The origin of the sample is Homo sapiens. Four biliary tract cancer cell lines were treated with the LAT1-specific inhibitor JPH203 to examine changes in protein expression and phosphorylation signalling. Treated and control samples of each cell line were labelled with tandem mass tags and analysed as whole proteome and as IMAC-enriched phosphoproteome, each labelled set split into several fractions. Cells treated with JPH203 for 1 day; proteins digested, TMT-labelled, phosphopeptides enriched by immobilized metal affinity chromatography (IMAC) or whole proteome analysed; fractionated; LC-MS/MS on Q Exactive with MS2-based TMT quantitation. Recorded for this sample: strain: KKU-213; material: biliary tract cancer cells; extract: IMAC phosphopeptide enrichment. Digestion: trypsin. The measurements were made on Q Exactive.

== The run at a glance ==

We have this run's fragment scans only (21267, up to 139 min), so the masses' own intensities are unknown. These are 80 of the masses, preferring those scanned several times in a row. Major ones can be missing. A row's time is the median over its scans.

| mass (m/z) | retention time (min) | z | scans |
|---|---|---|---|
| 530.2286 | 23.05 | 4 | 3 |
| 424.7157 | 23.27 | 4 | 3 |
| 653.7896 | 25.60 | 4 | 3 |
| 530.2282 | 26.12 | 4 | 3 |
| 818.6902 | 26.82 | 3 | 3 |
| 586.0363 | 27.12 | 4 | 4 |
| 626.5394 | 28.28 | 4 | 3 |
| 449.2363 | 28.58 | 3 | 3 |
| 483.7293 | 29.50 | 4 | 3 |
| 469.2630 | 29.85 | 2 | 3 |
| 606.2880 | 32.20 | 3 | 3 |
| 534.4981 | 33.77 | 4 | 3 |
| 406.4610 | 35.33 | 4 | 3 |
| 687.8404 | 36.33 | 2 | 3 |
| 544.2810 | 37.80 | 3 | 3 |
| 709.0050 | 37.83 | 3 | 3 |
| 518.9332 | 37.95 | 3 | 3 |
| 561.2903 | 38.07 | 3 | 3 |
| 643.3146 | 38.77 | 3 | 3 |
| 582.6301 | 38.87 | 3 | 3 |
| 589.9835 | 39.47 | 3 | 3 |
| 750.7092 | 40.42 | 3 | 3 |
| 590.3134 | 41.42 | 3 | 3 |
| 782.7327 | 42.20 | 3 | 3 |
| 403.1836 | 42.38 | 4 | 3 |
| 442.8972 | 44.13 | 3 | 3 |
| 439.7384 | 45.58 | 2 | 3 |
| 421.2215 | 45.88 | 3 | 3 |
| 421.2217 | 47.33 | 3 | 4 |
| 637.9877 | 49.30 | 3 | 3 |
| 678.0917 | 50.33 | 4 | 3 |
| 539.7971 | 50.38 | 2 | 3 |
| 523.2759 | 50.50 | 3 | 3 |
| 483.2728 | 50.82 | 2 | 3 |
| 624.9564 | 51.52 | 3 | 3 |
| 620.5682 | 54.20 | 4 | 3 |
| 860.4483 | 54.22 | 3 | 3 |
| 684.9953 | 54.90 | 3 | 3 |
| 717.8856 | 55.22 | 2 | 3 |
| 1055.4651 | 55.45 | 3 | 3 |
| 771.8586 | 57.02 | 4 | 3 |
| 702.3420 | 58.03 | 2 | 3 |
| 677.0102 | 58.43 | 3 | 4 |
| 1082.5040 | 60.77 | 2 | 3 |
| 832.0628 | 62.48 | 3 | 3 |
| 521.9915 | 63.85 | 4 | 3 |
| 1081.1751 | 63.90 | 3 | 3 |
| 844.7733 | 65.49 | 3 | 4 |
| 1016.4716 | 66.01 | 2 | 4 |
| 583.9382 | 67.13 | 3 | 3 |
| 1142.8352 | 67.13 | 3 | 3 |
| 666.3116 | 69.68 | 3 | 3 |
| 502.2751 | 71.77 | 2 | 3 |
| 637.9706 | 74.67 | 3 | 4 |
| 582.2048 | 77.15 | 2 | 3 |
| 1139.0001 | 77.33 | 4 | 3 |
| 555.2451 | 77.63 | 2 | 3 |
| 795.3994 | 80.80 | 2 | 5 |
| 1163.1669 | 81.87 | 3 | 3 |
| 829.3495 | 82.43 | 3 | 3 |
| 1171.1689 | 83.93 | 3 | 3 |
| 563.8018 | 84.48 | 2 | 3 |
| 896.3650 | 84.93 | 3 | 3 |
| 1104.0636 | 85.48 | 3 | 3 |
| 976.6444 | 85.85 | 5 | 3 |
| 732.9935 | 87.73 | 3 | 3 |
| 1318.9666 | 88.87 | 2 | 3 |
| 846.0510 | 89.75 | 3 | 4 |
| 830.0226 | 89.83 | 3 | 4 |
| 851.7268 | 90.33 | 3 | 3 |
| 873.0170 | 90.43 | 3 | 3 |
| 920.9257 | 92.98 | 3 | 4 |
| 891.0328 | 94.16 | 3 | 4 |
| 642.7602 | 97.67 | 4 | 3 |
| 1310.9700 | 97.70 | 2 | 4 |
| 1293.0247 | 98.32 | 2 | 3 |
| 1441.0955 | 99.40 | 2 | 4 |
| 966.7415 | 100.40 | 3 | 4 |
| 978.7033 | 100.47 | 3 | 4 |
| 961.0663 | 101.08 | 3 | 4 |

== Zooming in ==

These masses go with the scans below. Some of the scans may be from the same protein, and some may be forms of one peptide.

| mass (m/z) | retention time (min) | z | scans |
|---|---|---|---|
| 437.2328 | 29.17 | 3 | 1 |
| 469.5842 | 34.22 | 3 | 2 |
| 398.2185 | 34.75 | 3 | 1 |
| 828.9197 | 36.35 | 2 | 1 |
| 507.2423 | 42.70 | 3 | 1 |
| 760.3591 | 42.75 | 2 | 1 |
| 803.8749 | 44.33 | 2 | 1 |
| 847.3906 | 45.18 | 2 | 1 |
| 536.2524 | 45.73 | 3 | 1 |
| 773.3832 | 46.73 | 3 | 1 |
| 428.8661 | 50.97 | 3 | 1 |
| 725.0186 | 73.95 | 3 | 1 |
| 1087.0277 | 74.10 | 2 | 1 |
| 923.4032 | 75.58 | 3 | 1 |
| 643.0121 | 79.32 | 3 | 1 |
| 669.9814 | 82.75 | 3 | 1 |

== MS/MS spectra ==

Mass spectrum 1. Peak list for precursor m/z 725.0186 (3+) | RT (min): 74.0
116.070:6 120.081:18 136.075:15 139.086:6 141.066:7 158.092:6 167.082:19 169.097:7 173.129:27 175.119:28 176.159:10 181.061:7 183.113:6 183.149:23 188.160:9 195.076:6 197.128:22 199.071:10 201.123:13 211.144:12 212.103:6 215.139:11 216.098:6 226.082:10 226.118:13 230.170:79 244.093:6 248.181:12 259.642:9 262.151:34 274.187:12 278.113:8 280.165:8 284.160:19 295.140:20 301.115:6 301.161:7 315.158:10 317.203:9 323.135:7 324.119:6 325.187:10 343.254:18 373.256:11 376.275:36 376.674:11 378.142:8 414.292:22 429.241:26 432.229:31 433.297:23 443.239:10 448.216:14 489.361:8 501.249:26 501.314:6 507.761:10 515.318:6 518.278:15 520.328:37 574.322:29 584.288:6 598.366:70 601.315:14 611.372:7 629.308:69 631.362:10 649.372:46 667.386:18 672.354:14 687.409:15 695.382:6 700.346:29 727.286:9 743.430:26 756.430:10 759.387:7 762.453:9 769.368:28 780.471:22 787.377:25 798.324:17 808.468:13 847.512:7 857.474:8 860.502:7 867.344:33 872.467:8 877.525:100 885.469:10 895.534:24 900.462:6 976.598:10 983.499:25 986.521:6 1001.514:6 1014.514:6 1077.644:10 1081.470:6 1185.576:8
Matches:
* (+229.16)-SDS(+79.97)QASLTVPLS(+79.97)PQVVR: 99%
Identified fragments: 158.092 -> y1-NH3, 175.119 -> y1, 230.170 -> cleaved tag, 274.187 -> y2, 317.203 -> b1, 325.187 -> internal-PQV, 373.256 -> y3, 378.142 -> internal-PLS(+79.97), 432.229 -> b2, 501.249 -> b3-H3PO4, 501.314 -> y4, 598.366 -> y5, 629.308 -> b4-H3PO4, 667.386 -> y6-H3PO4, 700.346 -> b5-H3PO4, 727.286 -> b4, 780.471 -> y7-H3PO4, 787.377 -> b6-H3PO4, 798.324 -> b5, 867.344 -> b6-H2O, 877.525 -> y8-H3PO4, 900.462 -> b7-H3PO4, 976.598 -> y9-H3PO4, 1001.514 -> b8-H3PO4, 1077.644 -> y10-H3PO4, 1081.470 -> b8-H2O

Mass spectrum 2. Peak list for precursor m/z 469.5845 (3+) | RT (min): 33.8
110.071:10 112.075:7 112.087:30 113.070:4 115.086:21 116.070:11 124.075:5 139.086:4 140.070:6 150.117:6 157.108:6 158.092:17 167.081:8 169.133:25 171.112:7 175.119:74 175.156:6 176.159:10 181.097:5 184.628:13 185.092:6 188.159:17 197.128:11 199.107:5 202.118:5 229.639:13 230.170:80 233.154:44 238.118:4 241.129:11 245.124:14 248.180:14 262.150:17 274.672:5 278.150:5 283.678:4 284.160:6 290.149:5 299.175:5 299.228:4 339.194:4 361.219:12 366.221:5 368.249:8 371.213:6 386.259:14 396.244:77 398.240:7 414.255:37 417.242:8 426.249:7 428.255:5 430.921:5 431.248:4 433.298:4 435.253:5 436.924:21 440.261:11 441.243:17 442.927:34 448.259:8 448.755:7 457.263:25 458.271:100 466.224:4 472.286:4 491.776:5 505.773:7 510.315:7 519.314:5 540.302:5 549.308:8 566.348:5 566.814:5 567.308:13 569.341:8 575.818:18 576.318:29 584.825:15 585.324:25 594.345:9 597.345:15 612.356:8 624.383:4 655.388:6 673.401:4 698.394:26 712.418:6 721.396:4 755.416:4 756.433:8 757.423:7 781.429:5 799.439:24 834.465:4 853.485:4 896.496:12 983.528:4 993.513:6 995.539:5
Matches:
* (+229.16)-PS(+79.97)PTTRPVSR: 98%
Identified fragments: 112.087 -> imm(R-NH3), 157.108 -> y1-H2O, 158.092 -> y1-NH3, 175.119 -> y1, 229.639 -> y4++, 230.170 -> cleaved tag, 245.124 -> y2-NH3, 262.150 -> y2, 284.160 -> internal-PVS, 299.175 -> y5-NH3++, 299.228 -> a1, 361.219 -> y3, 396.244 -> b2-H3PO4, 426.249 -> b6-H3PO4++, 436.924 -> p-H3PO4+++, 440.261 -> y4-H2O, 441.243 -> y4-NH3, 448.259 -> y8-H2O++, 448.755 -> y8-NH3++, 457.263 -> y8++, 458.271 -> y4, 466.224 -> a2, 491.776 -> y9-H3PO4++, 594.345 -> b4-H3PO4, 597.345 -> y5-NH3, 698.394 -> y6-NH3, 799.439 -> y7-NH3, 896.496 -> y8-NH3

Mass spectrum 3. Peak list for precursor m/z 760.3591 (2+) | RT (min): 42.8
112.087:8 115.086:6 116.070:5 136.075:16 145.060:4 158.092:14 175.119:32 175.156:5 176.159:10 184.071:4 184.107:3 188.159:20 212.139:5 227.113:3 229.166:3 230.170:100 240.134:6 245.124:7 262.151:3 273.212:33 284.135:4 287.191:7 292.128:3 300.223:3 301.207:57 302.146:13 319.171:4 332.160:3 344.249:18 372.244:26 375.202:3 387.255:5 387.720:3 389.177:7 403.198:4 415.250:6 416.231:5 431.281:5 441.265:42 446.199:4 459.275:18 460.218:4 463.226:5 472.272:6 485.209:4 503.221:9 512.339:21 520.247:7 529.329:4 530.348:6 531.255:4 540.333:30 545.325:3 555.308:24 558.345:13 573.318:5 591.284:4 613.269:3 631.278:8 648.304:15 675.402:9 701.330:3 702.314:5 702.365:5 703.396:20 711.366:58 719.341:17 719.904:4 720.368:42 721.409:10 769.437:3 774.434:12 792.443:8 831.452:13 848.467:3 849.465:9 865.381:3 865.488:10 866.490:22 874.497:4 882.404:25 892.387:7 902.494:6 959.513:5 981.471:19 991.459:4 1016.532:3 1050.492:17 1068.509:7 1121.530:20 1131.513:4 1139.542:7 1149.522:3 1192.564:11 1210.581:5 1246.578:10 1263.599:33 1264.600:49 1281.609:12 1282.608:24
Matches:
* (+229.16)-AAS(+79.97)VYAGAGGSGSR: 99%
Identified fragments: 112.087 -> imm(R-NH3), 136.075 -> imm(Y), 145.060 -> internal-GS, 158.092 -> y1-NH3, 175.119 -> y1, 230.170 -> cleaved tag, 245.124 -> y2-NH3, 262.151 -> y2, 273.212 -> a1, 292.128 -> internal-YAG, 301.207 -> b1, 302.146 -> y3-NH3, 319.171 -> y3, 344.249 -> a2, 372.244 -> b2, 389.177 -> y4-NH3, 441.265 -> b3-H3PO4, 446.199 -> y5-NH3, 463.226 -> y5, 503.221 -> y6-NH3, 520.247 -> y6, 540.333 -> b4-H3PO4, 591.284 -> y7, 631.278 -> y8-NH3, 648.304 -> y8, 701.330 -> y9-H2O, 702.314 -> y9-NH3, 703.396 -> b5-H3PO4, 711.366 -> p-H3PO4++, 719.341 -> y9, 774.434 -> b6-H3PO4, 831.452 -> b7-H3PO4, 865.381 -> y10-NH3, 882.404 -> y10, 902.494 -> b8-H3PO4, 959.513 -> b9-H3PO4, 981.471 -> y11, 1016.532 -> b10-H3PO4, 1050.492 -> y12-H3PO4, 1121.530 -> y13-H3PO4

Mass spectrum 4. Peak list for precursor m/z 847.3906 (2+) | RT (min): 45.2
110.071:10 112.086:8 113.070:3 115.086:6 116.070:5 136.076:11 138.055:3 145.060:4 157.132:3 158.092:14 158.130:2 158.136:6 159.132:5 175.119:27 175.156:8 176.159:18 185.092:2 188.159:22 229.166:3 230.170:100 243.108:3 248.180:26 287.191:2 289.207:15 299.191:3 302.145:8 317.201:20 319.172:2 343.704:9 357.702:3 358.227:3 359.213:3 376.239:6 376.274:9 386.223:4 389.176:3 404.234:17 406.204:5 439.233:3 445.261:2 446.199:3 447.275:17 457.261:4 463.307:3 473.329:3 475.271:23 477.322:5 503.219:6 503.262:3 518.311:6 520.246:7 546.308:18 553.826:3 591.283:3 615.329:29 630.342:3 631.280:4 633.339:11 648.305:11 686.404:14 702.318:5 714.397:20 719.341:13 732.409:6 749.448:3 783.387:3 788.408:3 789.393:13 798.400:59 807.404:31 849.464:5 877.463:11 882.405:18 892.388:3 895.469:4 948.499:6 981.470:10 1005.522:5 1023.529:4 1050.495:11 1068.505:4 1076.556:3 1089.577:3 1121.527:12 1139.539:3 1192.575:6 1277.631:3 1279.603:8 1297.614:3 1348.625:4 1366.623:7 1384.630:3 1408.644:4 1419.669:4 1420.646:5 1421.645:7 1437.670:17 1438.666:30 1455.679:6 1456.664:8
Against scan 3, this peptide measures about 174.06 Da heavier. Shared peaks include that scan's y1, y3, y6, y7, y8, y9, y10 and y11. Shifted by that mass: scan 3's b1 to 475.271 (b3 here), b2 to 546.308 (b4 here).
Matches:
* (+229.16)-SSAAS(+79.97)VYAGAGGSGSR: 99%
Identified fragments: 112.086 -> imm(R-NH3), 136.076 -> imm(Y), 145.060 -> internal-GS, 158.092 -> y1-NH3, 175.119 -> y1, 230.170 -> cleaved tag, 243.108 -> internal-GAGG, 289.207 -> a1, 302.145 -> y3-NH3, 317.201 -> b1, 319.172 -> y3, 376.239 -> a2, 386.223 -> b2-H2O, 389.176 -> y4-NH3, 404.234 -> b2, 406.204 -> y4, 446.199 -> y5-NH3, 447.275 -> a3, 457.261 -> b3-H2O, 475.271 -> b3, 503.219 -> y6-NH3, 518.311 -> a4, 520.246 -> y6, 546.308 -> b4, 591.283 -> y7, 615.329 -> b5-H3PO4, 631.280 -> y8-NH3, 648.305 -> y8, 702.318 -> y9-NH3, 714.397 -> b6-H3PO4, 719.341 -> y9, 798.400 -> p-H3PO4++, 877.463 -> b7-H3PO4, 882.405 -> y10, 948.499 -> b8-H3PO4, 981.470 -> y11, 1005.522 -> b9-H3PO4, 1050.495 -> y12-H3PO4, 1076.556 -> b10-H3PO4, 1121.527 -> y13-H3PO4, 1192.575 -> y14-H3PO4, 1277.631 -> b13-H3PO4, 1279.603 -> y15-H3PO4

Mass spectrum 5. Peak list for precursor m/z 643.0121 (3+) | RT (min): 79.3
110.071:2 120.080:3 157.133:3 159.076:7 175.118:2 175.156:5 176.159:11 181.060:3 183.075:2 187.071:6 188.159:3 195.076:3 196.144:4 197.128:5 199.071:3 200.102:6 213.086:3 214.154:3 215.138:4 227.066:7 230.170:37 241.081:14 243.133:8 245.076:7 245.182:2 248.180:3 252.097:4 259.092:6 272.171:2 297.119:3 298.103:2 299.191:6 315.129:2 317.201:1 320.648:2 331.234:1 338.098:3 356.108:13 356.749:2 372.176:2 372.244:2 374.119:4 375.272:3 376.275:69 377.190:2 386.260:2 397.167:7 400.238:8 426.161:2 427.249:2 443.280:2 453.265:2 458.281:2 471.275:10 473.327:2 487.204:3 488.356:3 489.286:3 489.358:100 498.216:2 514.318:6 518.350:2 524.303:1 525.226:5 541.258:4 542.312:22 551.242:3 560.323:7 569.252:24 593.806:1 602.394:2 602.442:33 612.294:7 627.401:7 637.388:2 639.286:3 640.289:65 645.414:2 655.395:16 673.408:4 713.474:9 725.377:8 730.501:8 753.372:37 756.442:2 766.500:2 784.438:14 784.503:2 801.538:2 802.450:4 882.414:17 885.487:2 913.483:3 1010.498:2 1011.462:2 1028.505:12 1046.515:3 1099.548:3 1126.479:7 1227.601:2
Matches:
* (+229.16)-S(+79.97)TAALEEDAQILK(+229.16): 80%
* (+229.16)-ST(+79.97)AALEEDAQILK(+229.16): 15%
The site of the modification is ambiguous.
Identified fragments (top candidate): 159.076 -> internal-DA-CO, 187.071 -> internal-DA, 200.102 -> internal-AQ, 215.138 -> internal-LE-CO, 227.066 -> internal-ED-H2O, 230.170 -> cleaved tag, 241.081 -> internal-EE-H2O, 243.133 -> internal-LE, 245.076 -> internal-ED, 245.182 -> y2++, 259.092 -> internal-EE, 315.129 -> internal-DAQ, 356.108 -> internal-EED-H2O, 372.176 -> internal-LEE, 374.119 -> internal-EED, 376.275 -> y1, 397.167 -> b1, 400.238 -> b2-H3PO4, 471.275 -> b3-H3PO4, 487.204 -> internal-LEED, 489.358 -> y2, 498.216 -> b2, 541.258 -> a3, 542.312 -> b4-H3PO4, 551.242 -> b3-H2O, 569.252 -> b3, 602.442 -> y3, 612.294 -> a4, 640.289 -> b4, 655.395 -> b5-H3PO4, 713.474 -> y4-NH3, 725.377 -> a5, 730.501 -> y4, 753.372 -> b5, 784.438 -> b6-H3PO4, 801.538 -> y5, 882.414 -> b6, 913.483 -> b7-H3PO4, 1011.462 -> b7, 1028.505 -> b8-H3PO4, 1099.548 -> b9-H3PO4, 1126.479 -> b8, 1227.601 -> b10-H3PO4

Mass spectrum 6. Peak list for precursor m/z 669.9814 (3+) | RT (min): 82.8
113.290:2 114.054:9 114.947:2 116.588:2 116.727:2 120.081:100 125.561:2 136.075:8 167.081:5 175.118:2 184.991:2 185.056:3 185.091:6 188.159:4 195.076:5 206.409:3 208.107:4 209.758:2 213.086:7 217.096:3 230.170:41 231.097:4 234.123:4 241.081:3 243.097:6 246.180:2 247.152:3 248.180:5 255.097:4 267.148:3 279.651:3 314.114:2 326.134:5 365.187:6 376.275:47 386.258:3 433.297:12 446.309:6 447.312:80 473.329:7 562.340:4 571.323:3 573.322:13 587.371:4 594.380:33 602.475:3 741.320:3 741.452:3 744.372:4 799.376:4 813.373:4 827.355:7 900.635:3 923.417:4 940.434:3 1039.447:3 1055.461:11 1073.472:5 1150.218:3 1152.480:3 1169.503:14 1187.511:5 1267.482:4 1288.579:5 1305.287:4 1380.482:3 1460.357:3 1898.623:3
Matches:
* (+42.01)-AET(+79.97)EERSLDNFFAK(+229.16): 60%
* (+42.01)-AETEERS(+79.97)LDNFFAK(+229.16): 40%
The site of the modification is ambiguous.
Identified fragments (top candidate): 114.054 -> b1, 120.081 -> imm(F), 230.170 -> cleaved tag, 243.097 -> b2, 326.134 -> b3-H3PO4, 376.275 -> y1, 447.312 -> y2, 594.380 -> y3, 741.452 -> y4, 827.355 -> b7-H3PO4, 940.434 -> b8-H3PO4, 1055.461 -> b9-H3PO4, 1169.503 -> b10-H3PO4, 1267.482 -> b10

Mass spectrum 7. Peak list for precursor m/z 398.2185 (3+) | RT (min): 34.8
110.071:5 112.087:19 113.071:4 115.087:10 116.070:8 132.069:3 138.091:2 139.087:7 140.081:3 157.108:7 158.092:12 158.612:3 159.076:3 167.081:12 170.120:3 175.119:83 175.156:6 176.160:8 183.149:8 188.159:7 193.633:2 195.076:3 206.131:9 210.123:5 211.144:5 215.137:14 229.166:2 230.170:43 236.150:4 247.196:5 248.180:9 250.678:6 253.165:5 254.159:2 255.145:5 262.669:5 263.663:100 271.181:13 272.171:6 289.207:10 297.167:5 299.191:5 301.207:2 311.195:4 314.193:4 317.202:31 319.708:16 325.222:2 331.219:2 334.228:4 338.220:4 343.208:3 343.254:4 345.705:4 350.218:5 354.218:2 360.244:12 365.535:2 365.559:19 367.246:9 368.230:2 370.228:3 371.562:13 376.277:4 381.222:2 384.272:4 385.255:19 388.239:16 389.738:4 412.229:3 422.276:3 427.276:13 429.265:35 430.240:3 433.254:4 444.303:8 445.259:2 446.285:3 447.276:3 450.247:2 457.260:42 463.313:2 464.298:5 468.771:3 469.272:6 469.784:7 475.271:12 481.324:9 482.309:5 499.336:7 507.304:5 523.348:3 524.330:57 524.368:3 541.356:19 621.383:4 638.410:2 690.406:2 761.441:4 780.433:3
Matches:
* (+229.16)-TLPRS(+79.97)GPR: 95%
Identified fragments: 112.087 -> imm(R-NH3), 157.108 -> y1-H2O, 158.092 -> y1-NH3, 175.119 -> y1, 230.170 -> cleaved tag, 254.159 -> y2-H2O, 255.145 -> y2-NH3, 272.171 -> y2, 331.219 -> b1, 365.559 -> p-H3PO4+++, 444.303 -> b2, 523.348 -> b3-H2O, 541.356 -> b3

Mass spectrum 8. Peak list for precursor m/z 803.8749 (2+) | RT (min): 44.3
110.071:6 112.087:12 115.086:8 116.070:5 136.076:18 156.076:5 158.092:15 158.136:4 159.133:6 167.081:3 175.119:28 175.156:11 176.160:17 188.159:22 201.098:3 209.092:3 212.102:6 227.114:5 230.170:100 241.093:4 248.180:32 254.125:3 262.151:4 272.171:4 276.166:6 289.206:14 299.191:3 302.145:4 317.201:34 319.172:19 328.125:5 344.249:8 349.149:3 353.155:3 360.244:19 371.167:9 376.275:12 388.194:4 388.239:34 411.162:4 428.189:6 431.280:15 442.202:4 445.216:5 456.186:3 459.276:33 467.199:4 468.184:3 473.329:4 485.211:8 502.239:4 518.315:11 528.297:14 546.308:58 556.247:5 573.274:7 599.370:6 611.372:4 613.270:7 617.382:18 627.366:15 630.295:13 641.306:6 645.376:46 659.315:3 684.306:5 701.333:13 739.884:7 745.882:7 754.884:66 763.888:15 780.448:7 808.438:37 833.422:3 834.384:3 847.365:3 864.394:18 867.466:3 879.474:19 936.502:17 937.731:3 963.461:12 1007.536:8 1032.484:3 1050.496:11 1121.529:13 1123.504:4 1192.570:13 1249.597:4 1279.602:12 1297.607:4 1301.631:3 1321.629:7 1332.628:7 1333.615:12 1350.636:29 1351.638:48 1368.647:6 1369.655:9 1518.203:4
Against scan 4, this peptide measures about 87.03 Da lighter. The peaks in common include that scan's b1, y1 and y3. Shifted by that mass: that scan's b3 to 388.239 (b2 here), b4 to 459.276 (b3 here).
Matches:
* (+229.16)-SAASVYAGAGGS(+79.97)GSR: 99%
Identified fragments: 112.087 -> imm(R-NH3), 136.076 -> imm(Y), 158.092 -> y1-NH3, 175.119 -> y1, 230.170 -> cleaved tag, 262.151 -> y2, 289.206 -> a1, 302.145 -> y3-NH3, 317.201 -> b1, 319.172 -> y3, 360.244 -> a2, 388.194 -> y4-H3PO4, 388.239 -> b2, 431.280 -> a3, 445.216 -> y5-H3PO4, 459.276 -> b3, 502.239 -> y6-H3PO4, 518.315 -> a4, 528.297 -> b4-H2O, 546.308 -> b4, 573.274 -> y7-H3PO4, 617.382 -> a5, 627.366 -> b5-H2O, 630.295 -> y8-H3PO4, 645.376 -> b5, 701.333 -> y9-H3PO4, 754.884 -> p-H3PO4++, 780.448 -> a6, 808.438 -> b6, 864.394 -> y10-H3PO4, 879.474 -> b7, 936.502 -> b8, 963.461 -> y11-H3PO4, 1007.536 -> b9, 1050.496 -> y12-H3PO4, 1121.529 -> y13-H3PO4, 1192.570 -> y14-H3PO4

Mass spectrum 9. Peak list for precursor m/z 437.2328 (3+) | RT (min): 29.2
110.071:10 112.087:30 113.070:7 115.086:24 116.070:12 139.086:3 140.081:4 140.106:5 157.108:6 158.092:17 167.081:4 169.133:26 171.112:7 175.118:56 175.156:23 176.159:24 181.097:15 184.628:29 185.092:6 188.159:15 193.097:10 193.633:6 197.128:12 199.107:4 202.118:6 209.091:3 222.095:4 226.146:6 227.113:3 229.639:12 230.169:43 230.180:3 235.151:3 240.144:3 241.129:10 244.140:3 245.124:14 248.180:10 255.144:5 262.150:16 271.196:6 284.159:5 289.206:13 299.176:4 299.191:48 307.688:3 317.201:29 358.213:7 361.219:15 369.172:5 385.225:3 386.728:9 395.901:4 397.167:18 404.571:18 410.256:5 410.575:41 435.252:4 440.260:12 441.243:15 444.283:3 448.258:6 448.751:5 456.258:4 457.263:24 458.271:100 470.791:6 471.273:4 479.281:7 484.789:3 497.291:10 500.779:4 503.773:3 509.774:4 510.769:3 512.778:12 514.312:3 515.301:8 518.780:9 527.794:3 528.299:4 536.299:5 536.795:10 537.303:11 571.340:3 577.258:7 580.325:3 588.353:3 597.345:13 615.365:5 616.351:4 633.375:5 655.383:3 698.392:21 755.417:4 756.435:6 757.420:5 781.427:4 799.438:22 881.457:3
Compared with scan 2, the neutral mass is about 97.06 Da lighter. Recurring here: that scan's y1, y2, y3, y4, y4++ and y8++.
Matches:
* (+229.16)-S(+79.97)PTTRPVSR: 98%
Identified fragments: 112.087 -> imm(R-NH3), 157.108 -> y1-H2O, 158.092 -> y1-NH3, 175.118 -> y1, 229.639 -> y4++, 230.169 -> cleaved tag, 244.140 -> y2-H2O, 245.124 -> y2-NH3, 262.150 -> y2, 284.159 -> internal-PVS, 299.176 -> y5-NH3++, 307.688 -> y5++, 358.213 -> y6++, 361.219 -> y3, 369.172 -> a1, 397.167 -> b1, 404.571 -> p-H3PO4+++, 440.260 -> y4-H2O, 441.243 -> y4-NH3, 448.258 -> y8-H2O++, 448.751 -> y8-NH3++, 456.258 -> internal-PTTR, 457.263 -> y8++, 458.271 -> y4, 497.291 -> b3-H3PO4, 577.258 -> b3-H2O, 597.345 -> y5-NH3, 698.392 -> y6-NH3, 799.438 -> y7-NH3

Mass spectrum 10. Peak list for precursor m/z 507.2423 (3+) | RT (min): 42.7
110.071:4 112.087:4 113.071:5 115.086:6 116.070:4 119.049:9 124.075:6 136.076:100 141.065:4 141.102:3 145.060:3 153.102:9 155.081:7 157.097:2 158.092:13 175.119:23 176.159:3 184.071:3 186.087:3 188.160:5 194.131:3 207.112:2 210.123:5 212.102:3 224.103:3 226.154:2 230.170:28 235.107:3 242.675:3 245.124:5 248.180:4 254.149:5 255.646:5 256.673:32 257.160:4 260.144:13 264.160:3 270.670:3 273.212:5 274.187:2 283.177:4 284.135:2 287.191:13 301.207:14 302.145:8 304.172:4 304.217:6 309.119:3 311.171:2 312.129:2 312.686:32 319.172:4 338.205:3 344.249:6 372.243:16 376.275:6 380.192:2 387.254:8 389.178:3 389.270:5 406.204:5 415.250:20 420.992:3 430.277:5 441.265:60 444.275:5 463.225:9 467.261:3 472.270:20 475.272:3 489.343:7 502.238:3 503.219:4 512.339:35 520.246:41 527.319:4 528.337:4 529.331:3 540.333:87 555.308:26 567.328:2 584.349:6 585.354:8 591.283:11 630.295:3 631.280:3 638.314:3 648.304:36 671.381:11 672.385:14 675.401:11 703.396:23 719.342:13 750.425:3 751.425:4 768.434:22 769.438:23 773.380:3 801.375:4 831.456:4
Same neutral mass as scan 3, in a different charge state and at about the same time. The peaks in common include scan 3's b2, y1, y3, y5, y6, y7, y8 and y9.
Matches:
* (+229.16)-AAS(+79.97)VYAGAGGSGSR: 99%
Identified fragments: 112.087 -> imm(R-NH3), 136.076 -> imm(Y), 145.060 -> internal-GS, 158.092 -> y1-NH3, 175.119 -> y1, 186.087 -> internal-GAG, 207.112 -> internal-YA-CO, 230.170 -> cleaved tag, 235.107 -> internal-YA, 245.124 -> y2-NH3, 273.212 -> a1, 301.207 -> b1, 302.145 -> y3-NH3, 319.172 -> y3, 344.249 -> a2, 372.243 -> b2, 389.178 -> y4-NH3, 406.204 -> y4, 441.265 -> b3-H3PO4, 463.225 -> y5, 502.238 -> y6-H2O, 503.219 -> y6-NH3, 520.246 -> y6, 540.333 -> b4-H3PO4, 591.283 -> y7, 630.295 -> y8-H2O, 631.280 -> y8-NH3, 638.314 -> b4, 648.304 -> y8, 703.396 -> b5-H3PO4, 719.342 -> y9, 773.380 -> a5, 801.375 -> b5, 831.456 -> b7-H3PO4

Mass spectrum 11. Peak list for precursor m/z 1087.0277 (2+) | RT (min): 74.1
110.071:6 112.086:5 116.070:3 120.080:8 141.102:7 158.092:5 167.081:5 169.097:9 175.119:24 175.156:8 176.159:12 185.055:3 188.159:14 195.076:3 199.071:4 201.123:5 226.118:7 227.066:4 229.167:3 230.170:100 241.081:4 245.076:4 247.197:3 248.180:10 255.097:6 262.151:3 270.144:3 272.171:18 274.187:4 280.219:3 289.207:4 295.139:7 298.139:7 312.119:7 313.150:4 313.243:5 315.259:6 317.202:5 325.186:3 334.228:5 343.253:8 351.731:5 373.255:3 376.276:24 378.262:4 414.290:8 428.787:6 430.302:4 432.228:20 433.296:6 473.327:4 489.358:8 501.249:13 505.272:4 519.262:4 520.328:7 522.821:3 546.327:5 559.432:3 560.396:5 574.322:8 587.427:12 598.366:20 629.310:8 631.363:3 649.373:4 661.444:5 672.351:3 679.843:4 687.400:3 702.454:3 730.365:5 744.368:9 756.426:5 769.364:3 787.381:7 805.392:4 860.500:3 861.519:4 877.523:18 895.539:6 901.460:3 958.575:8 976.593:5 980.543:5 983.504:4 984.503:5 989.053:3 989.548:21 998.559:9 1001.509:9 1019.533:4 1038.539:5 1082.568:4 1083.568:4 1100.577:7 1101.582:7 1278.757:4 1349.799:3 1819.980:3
Same neutral mass as scan 1, in a different charge state and at about the same time. A modification may sit on another residue here, which would move the fragments between the two sites. Shared peaks include that scan's b1, b2, y1, y2, y3 and y5.
Matches:
* (+229.16)-SDSQASLT(+79.97)VPLS(+79.97)PQVVR: 60%
* (+229.16)-SDS(+79.97)QASLTVPLS(+79.97)PQVVR: 30%
* (+229.16)-SDSQAS(+79.97)LTVPLS(+79.97)PQVVR: 10%
The site of the modification is ambiguous.
Identified fragments (top candidate): 112.086 -> imm(R-NH3), 158.092 -> y1-NH3, 175.119 -> y1, 230.170 -> cleaved tag, 274.187 -> y2, 289.207 -> a1, 317.202 -> b1, 325.186 -> internal-PQV, 373.255 -> y3, 432.228 -> b2, 501.249 -> b3-H2O, 519.262 -> b3, 598.366 -> y5, 629.310 -> b4-H2O, 787.381 -> b6-H2O, 805.392 -> b6, 877.523 -> y8-H3PO4, 976.593 -> y9-H3PO4, 1001.509 -> b8-H3PO4, 1100.577 -> b9-H3PO4, 1101.582 -> b9-H3PO4 isotope

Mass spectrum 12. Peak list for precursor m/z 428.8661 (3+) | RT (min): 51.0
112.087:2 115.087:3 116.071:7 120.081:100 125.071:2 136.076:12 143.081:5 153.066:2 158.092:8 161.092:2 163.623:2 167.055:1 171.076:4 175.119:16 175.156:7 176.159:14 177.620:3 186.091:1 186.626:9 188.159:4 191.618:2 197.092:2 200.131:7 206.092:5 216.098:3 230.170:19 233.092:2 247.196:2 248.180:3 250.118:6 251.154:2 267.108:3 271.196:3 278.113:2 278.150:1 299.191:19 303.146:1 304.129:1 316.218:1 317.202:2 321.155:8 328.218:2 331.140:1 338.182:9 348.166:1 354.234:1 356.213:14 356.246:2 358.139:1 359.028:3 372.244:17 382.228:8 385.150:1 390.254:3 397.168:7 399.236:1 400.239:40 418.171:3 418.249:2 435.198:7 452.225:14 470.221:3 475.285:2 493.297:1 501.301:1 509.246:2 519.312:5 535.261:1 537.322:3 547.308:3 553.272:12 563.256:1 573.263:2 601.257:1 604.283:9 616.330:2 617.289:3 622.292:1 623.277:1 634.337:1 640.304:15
Matches:
* (+229.16)-S(+79.97)TFSTNYR: 80%
* (+229.16)-ST(+79.97)FSTNYR: 15%
The site of the modification is ambiguous.
Identified fragments (top candidate): 112.087 -> imm(R-NH3), 120.081 -> imm(F), 136.076 -> imm(Y), 158.092 -> y1-NH3, 175.119 -> y1, 216.098 -> internal-TN, 230.170 -> cleaved tag, 250.118 -> internal-NY-CO, 278.113 -> internal-NY, 321.155 -> y2-NH3, 338.182 -> y2, 397.168 -> b1, 400.239 -> b2-H3PO4, 435.198 -> y3-NH3, 452.225 -> y3, 470.221 -> a2, 535.261 -> y4-H2O, 547.308 -> b3-H3PO4, 553.272 -> y4, 617.289 -> a3, 622.292 -> y5-H2O, 623.277 -> y5-NH3, 634.337 -> b4-H3PO4, 640.304 -> y5

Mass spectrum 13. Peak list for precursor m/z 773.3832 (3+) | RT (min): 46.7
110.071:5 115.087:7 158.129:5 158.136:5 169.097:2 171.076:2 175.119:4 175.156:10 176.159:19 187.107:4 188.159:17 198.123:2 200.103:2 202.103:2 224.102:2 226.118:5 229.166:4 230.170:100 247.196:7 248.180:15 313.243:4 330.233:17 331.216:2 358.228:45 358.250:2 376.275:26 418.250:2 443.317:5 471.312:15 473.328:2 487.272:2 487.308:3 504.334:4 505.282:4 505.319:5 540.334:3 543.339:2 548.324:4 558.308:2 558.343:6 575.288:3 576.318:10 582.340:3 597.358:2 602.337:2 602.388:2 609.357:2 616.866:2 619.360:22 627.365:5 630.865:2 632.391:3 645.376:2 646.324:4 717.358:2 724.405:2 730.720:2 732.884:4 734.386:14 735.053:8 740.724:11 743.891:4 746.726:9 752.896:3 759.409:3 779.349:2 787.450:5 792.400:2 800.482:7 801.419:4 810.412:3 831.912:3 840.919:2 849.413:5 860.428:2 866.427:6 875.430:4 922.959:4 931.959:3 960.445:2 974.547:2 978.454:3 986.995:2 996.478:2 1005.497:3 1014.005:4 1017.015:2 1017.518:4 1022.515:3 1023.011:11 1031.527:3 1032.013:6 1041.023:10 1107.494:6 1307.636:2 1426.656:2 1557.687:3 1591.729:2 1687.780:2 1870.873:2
Matches:
* (+229.16)-QISS(+79.97)EK(+229.16)EEDDNEK(+229.16): 95%
Identified fragments: 230.170 -> cleaved tag, 330.233 -> a1, 358.228 -> b1, 376.275 -> y1, 443.317 -> a2, 471.312 -> b2, 487.308 -> y2-H2O, 505.319 -> y2, 540.334 -> b3-H2O, 558.343 -> b3, 602.337 -> y3-NH3, 619.360 -> y3, 627.365 -> b4-H3PO4, 717.358 -> y4-NH3, 732.884 -> y8++, 734.386 -> y4, 740.724 -> p-H3PO4+++, 743.891 -> b9-H3PO4++, 831.912 -> y10-H3PO4++, 849.413 -> y5, 875.430 -> y11-H3PO4++, 960.445 -> y6-H2O, 978.454 -> y6, 1107.494 -> y7

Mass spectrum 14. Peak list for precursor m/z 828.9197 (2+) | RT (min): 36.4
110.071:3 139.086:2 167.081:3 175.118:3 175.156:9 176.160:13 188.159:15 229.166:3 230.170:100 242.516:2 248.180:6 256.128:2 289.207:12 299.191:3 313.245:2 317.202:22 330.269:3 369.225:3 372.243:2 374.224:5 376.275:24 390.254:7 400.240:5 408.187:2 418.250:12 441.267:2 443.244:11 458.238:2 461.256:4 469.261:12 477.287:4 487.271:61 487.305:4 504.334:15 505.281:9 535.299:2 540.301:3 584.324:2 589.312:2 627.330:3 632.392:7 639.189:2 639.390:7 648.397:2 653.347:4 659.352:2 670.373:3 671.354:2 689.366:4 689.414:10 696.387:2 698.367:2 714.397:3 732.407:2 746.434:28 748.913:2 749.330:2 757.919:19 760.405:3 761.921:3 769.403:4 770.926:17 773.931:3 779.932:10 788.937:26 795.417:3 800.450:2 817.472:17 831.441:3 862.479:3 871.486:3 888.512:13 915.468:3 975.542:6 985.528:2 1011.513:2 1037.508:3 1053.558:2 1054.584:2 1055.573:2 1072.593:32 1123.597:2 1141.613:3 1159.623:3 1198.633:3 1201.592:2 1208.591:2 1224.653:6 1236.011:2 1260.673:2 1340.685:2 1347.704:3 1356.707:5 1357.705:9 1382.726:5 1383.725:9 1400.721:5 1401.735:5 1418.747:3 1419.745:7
Matches:
* (+229.16)-STS(+79.97)PSAAGGQQK(+229.16): 95%
Identified fragments: 230.170 -> cleaved tag, 256.128 -> internal-PSA, 289.207 -> a1, 317.202 -> b1, 376.275 -> y1, 390.254 -> a2, 400.240 -> b2-H2O, 418.250 -> b2, 487.271 -> b3-H3PO4, 487.305 -> y2-NH3, 504.334 -> y2, 584.324 -> b4-H3PO4, 632.392 -> y3, 671.354 -> b5-H3PO4, 689.414 -> y4, 746.434 -> y5, 779.932 -> p-H3PO4++, 800.450 -> y6-NH3, 817.472 -> y6, 871.486 -> y7-NH3, 888.512 -> y7, 975.542 -> y8, 1054.584 -> y9-H2O, 1055.573 -> y9-NH3, 1072.593 -> y9, 1141.613 -> y10-H3PO4

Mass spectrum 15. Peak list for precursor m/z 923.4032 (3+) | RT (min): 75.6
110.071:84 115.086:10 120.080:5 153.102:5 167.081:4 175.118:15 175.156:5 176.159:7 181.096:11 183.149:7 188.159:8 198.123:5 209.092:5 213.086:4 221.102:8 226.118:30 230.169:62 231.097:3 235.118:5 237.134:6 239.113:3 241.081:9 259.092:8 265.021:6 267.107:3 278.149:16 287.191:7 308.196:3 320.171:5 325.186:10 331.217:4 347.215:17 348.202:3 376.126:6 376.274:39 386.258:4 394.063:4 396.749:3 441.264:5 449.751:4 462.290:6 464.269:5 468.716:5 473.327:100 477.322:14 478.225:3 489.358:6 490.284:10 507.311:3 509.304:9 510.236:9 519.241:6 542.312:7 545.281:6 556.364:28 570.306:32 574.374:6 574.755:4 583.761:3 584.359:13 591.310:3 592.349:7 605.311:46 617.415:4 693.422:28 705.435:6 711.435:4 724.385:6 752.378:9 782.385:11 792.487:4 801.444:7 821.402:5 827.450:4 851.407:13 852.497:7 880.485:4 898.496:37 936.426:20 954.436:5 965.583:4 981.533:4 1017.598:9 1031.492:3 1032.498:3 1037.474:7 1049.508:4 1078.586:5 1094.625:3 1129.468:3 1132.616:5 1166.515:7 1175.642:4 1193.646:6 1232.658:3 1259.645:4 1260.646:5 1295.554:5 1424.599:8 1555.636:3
Matches: no confident match

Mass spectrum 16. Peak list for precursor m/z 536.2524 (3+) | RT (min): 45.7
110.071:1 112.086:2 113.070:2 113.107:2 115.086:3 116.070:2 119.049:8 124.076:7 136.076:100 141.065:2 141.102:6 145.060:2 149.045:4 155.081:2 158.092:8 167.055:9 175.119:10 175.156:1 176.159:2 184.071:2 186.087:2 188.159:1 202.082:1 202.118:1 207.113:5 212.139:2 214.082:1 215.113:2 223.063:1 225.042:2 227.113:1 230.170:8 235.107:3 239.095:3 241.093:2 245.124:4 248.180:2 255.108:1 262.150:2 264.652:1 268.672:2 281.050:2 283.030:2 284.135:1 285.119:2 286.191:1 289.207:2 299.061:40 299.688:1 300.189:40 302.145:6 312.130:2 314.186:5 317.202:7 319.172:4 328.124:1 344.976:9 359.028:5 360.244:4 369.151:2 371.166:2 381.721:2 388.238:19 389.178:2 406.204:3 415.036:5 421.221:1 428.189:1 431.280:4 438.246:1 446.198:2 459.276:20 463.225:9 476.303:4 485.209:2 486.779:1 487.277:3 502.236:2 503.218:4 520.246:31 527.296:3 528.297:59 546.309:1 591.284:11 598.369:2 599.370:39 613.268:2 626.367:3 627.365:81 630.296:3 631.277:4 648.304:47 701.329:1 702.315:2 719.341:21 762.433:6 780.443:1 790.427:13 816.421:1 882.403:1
Same neutral mass as scan 8, at another charge. A modification may sit on another residue here, which would move the fragments between the two sites. Recurring here: scan 8's b1, b2, b3, y1, y2 and y3.
Matches:
* (+229.16)-SAAS(+79.97)VYAGAGGSGSR: 99%
Identified fragments: 112.086 -> imm(R-NH3), 136.076 -> imm(Y), 145.060 -> internal-GS, 158.092 -> y1-NH3, 175.119 -> y1, 184.071 -> internal-GGS-H2O, 186.087 -> internal-GAG, 202.082 -> internal-GGS, 207.113 -> internal-YA-CO, 230.170 -> cleaved tag, 235.107 -> internal-YA, 245.124 -> y2-NH3, 262.150 -> y2, 289.207 -> a1, 302.145 -> y3-NH3, 317.202 -> b1, 319.172 -> y3, 360.244 -> a2, 388.238 -> b2, 389.178 -> y4-NH3, 406.204 -> y4, 431.280 -> a3, 446.198 -> y5-NH3, 459.276 -> b3, 463.225 -> y5, 502.236 -> y6-H2O, 503.218 -> y6-NH3, 520.246 -> y6, 528.297 -> b4-H3PO4, 591.284 -> y7, 627.365 -> b5-H3PO4, 630.296 -> y8-H2O, 631.277 -> y8-NH3, 648.304 -> y8, 701.329 -> y9-H2O, 702.315 -> y9-NH3, 719.341 -> y9, 790.427 -> b6-H3PO4, 882.403 -> y10

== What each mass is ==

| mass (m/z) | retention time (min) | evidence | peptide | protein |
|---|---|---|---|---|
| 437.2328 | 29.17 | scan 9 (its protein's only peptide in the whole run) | (+229.16)-S(+79.97)PTTRPVSR | CIZ1 (rests on one peptide) |
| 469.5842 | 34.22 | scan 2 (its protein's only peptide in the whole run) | (+229.16)-PS(+79.97)PTTRPVSR | CIZ1 (rests on one peptide) |
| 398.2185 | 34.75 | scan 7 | (+229.16)-TLPRS(+79.97)GPR | COL12A1 |
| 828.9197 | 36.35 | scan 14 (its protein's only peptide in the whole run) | (+229.16)-STS(+79.97)PSAAGGQQK(+229.16) | ZNF800 (rests on one peptide) |
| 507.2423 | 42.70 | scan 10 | (+229.16)-AAS(+79.97)VYAGAGGSGSR | KRT18 (or a close relative) |
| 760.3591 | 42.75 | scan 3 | (+229.16)-AAS(+79.97)VYAGAGGSGSR | KRT18 (or a close relative) |
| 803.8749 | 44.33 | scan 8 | (+229.16)-SAASVYAGAGGS(+79.97)GSR | KRT18 (or a close relative) |
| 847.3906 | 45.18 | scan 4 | (+229.16)-SSAAS(+79.97)VYAGAGGSGSR | KRT18 (or a close relative) |
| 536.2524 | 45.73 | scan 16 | (+229.16)-SAAS(+79.97)VYAGAGGSGSR | KRT18 (or a close relative) |
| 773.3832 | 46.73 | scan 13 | (+229.16)-QISS(+79.97)EK(+229.16)EEDDNEK(+229.16) | CDV3 |
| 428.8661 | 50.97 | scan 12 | (+229.16)-S(+79.97)TFSTNYR (site uncertain) | KRT18 (or a close relative) |
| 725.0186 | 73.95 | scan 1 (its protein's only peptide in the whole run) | (+229.16)-SDS(+79.97)QASLTVPLS(+79.97)PQVVR | SMCR8 (rests on one peptide) |
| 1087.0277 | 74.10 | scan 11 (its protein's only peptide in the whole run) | (+229.16)-SDSQASLT(+79.97)VPLS(+79.97)PQVVR (site uncertain) | SMCR8 (rests on one peptide) |
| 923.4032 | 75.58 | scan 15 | no label | - |
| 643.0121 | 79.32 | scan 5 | (+229.16)-S(+79.97)TAALEEDAQILK(+229.16) (site uncertain) | ARHGEF7 (or a close relative) |
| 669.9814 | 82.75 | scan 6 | (+42.01)-AET(+79.97)EERSLDNFFAK(+229.16) (site uncertain) | CDV3 |

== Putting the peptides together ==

- Scans 2 and 9: 2 peptides of Cip1-interacting zinc finger protein (CIZ1, Q9ULV3). These scans cover residues 837-846 of its 898 residues.
- Scans 3, 4, 8, 10, 12 and 16: 4 peptides of Keratin, type I cytoskeletal 18 (KRT18, P05783). These scans cover residues 7-14 and 30-45 of its 430 residues.
- Scans 6 and 13: 2 peptides of Protein CDV3 homolog (CDV3, Q9UKY7). These scans cover residues 2-15 and 104-116 of its 258 residues.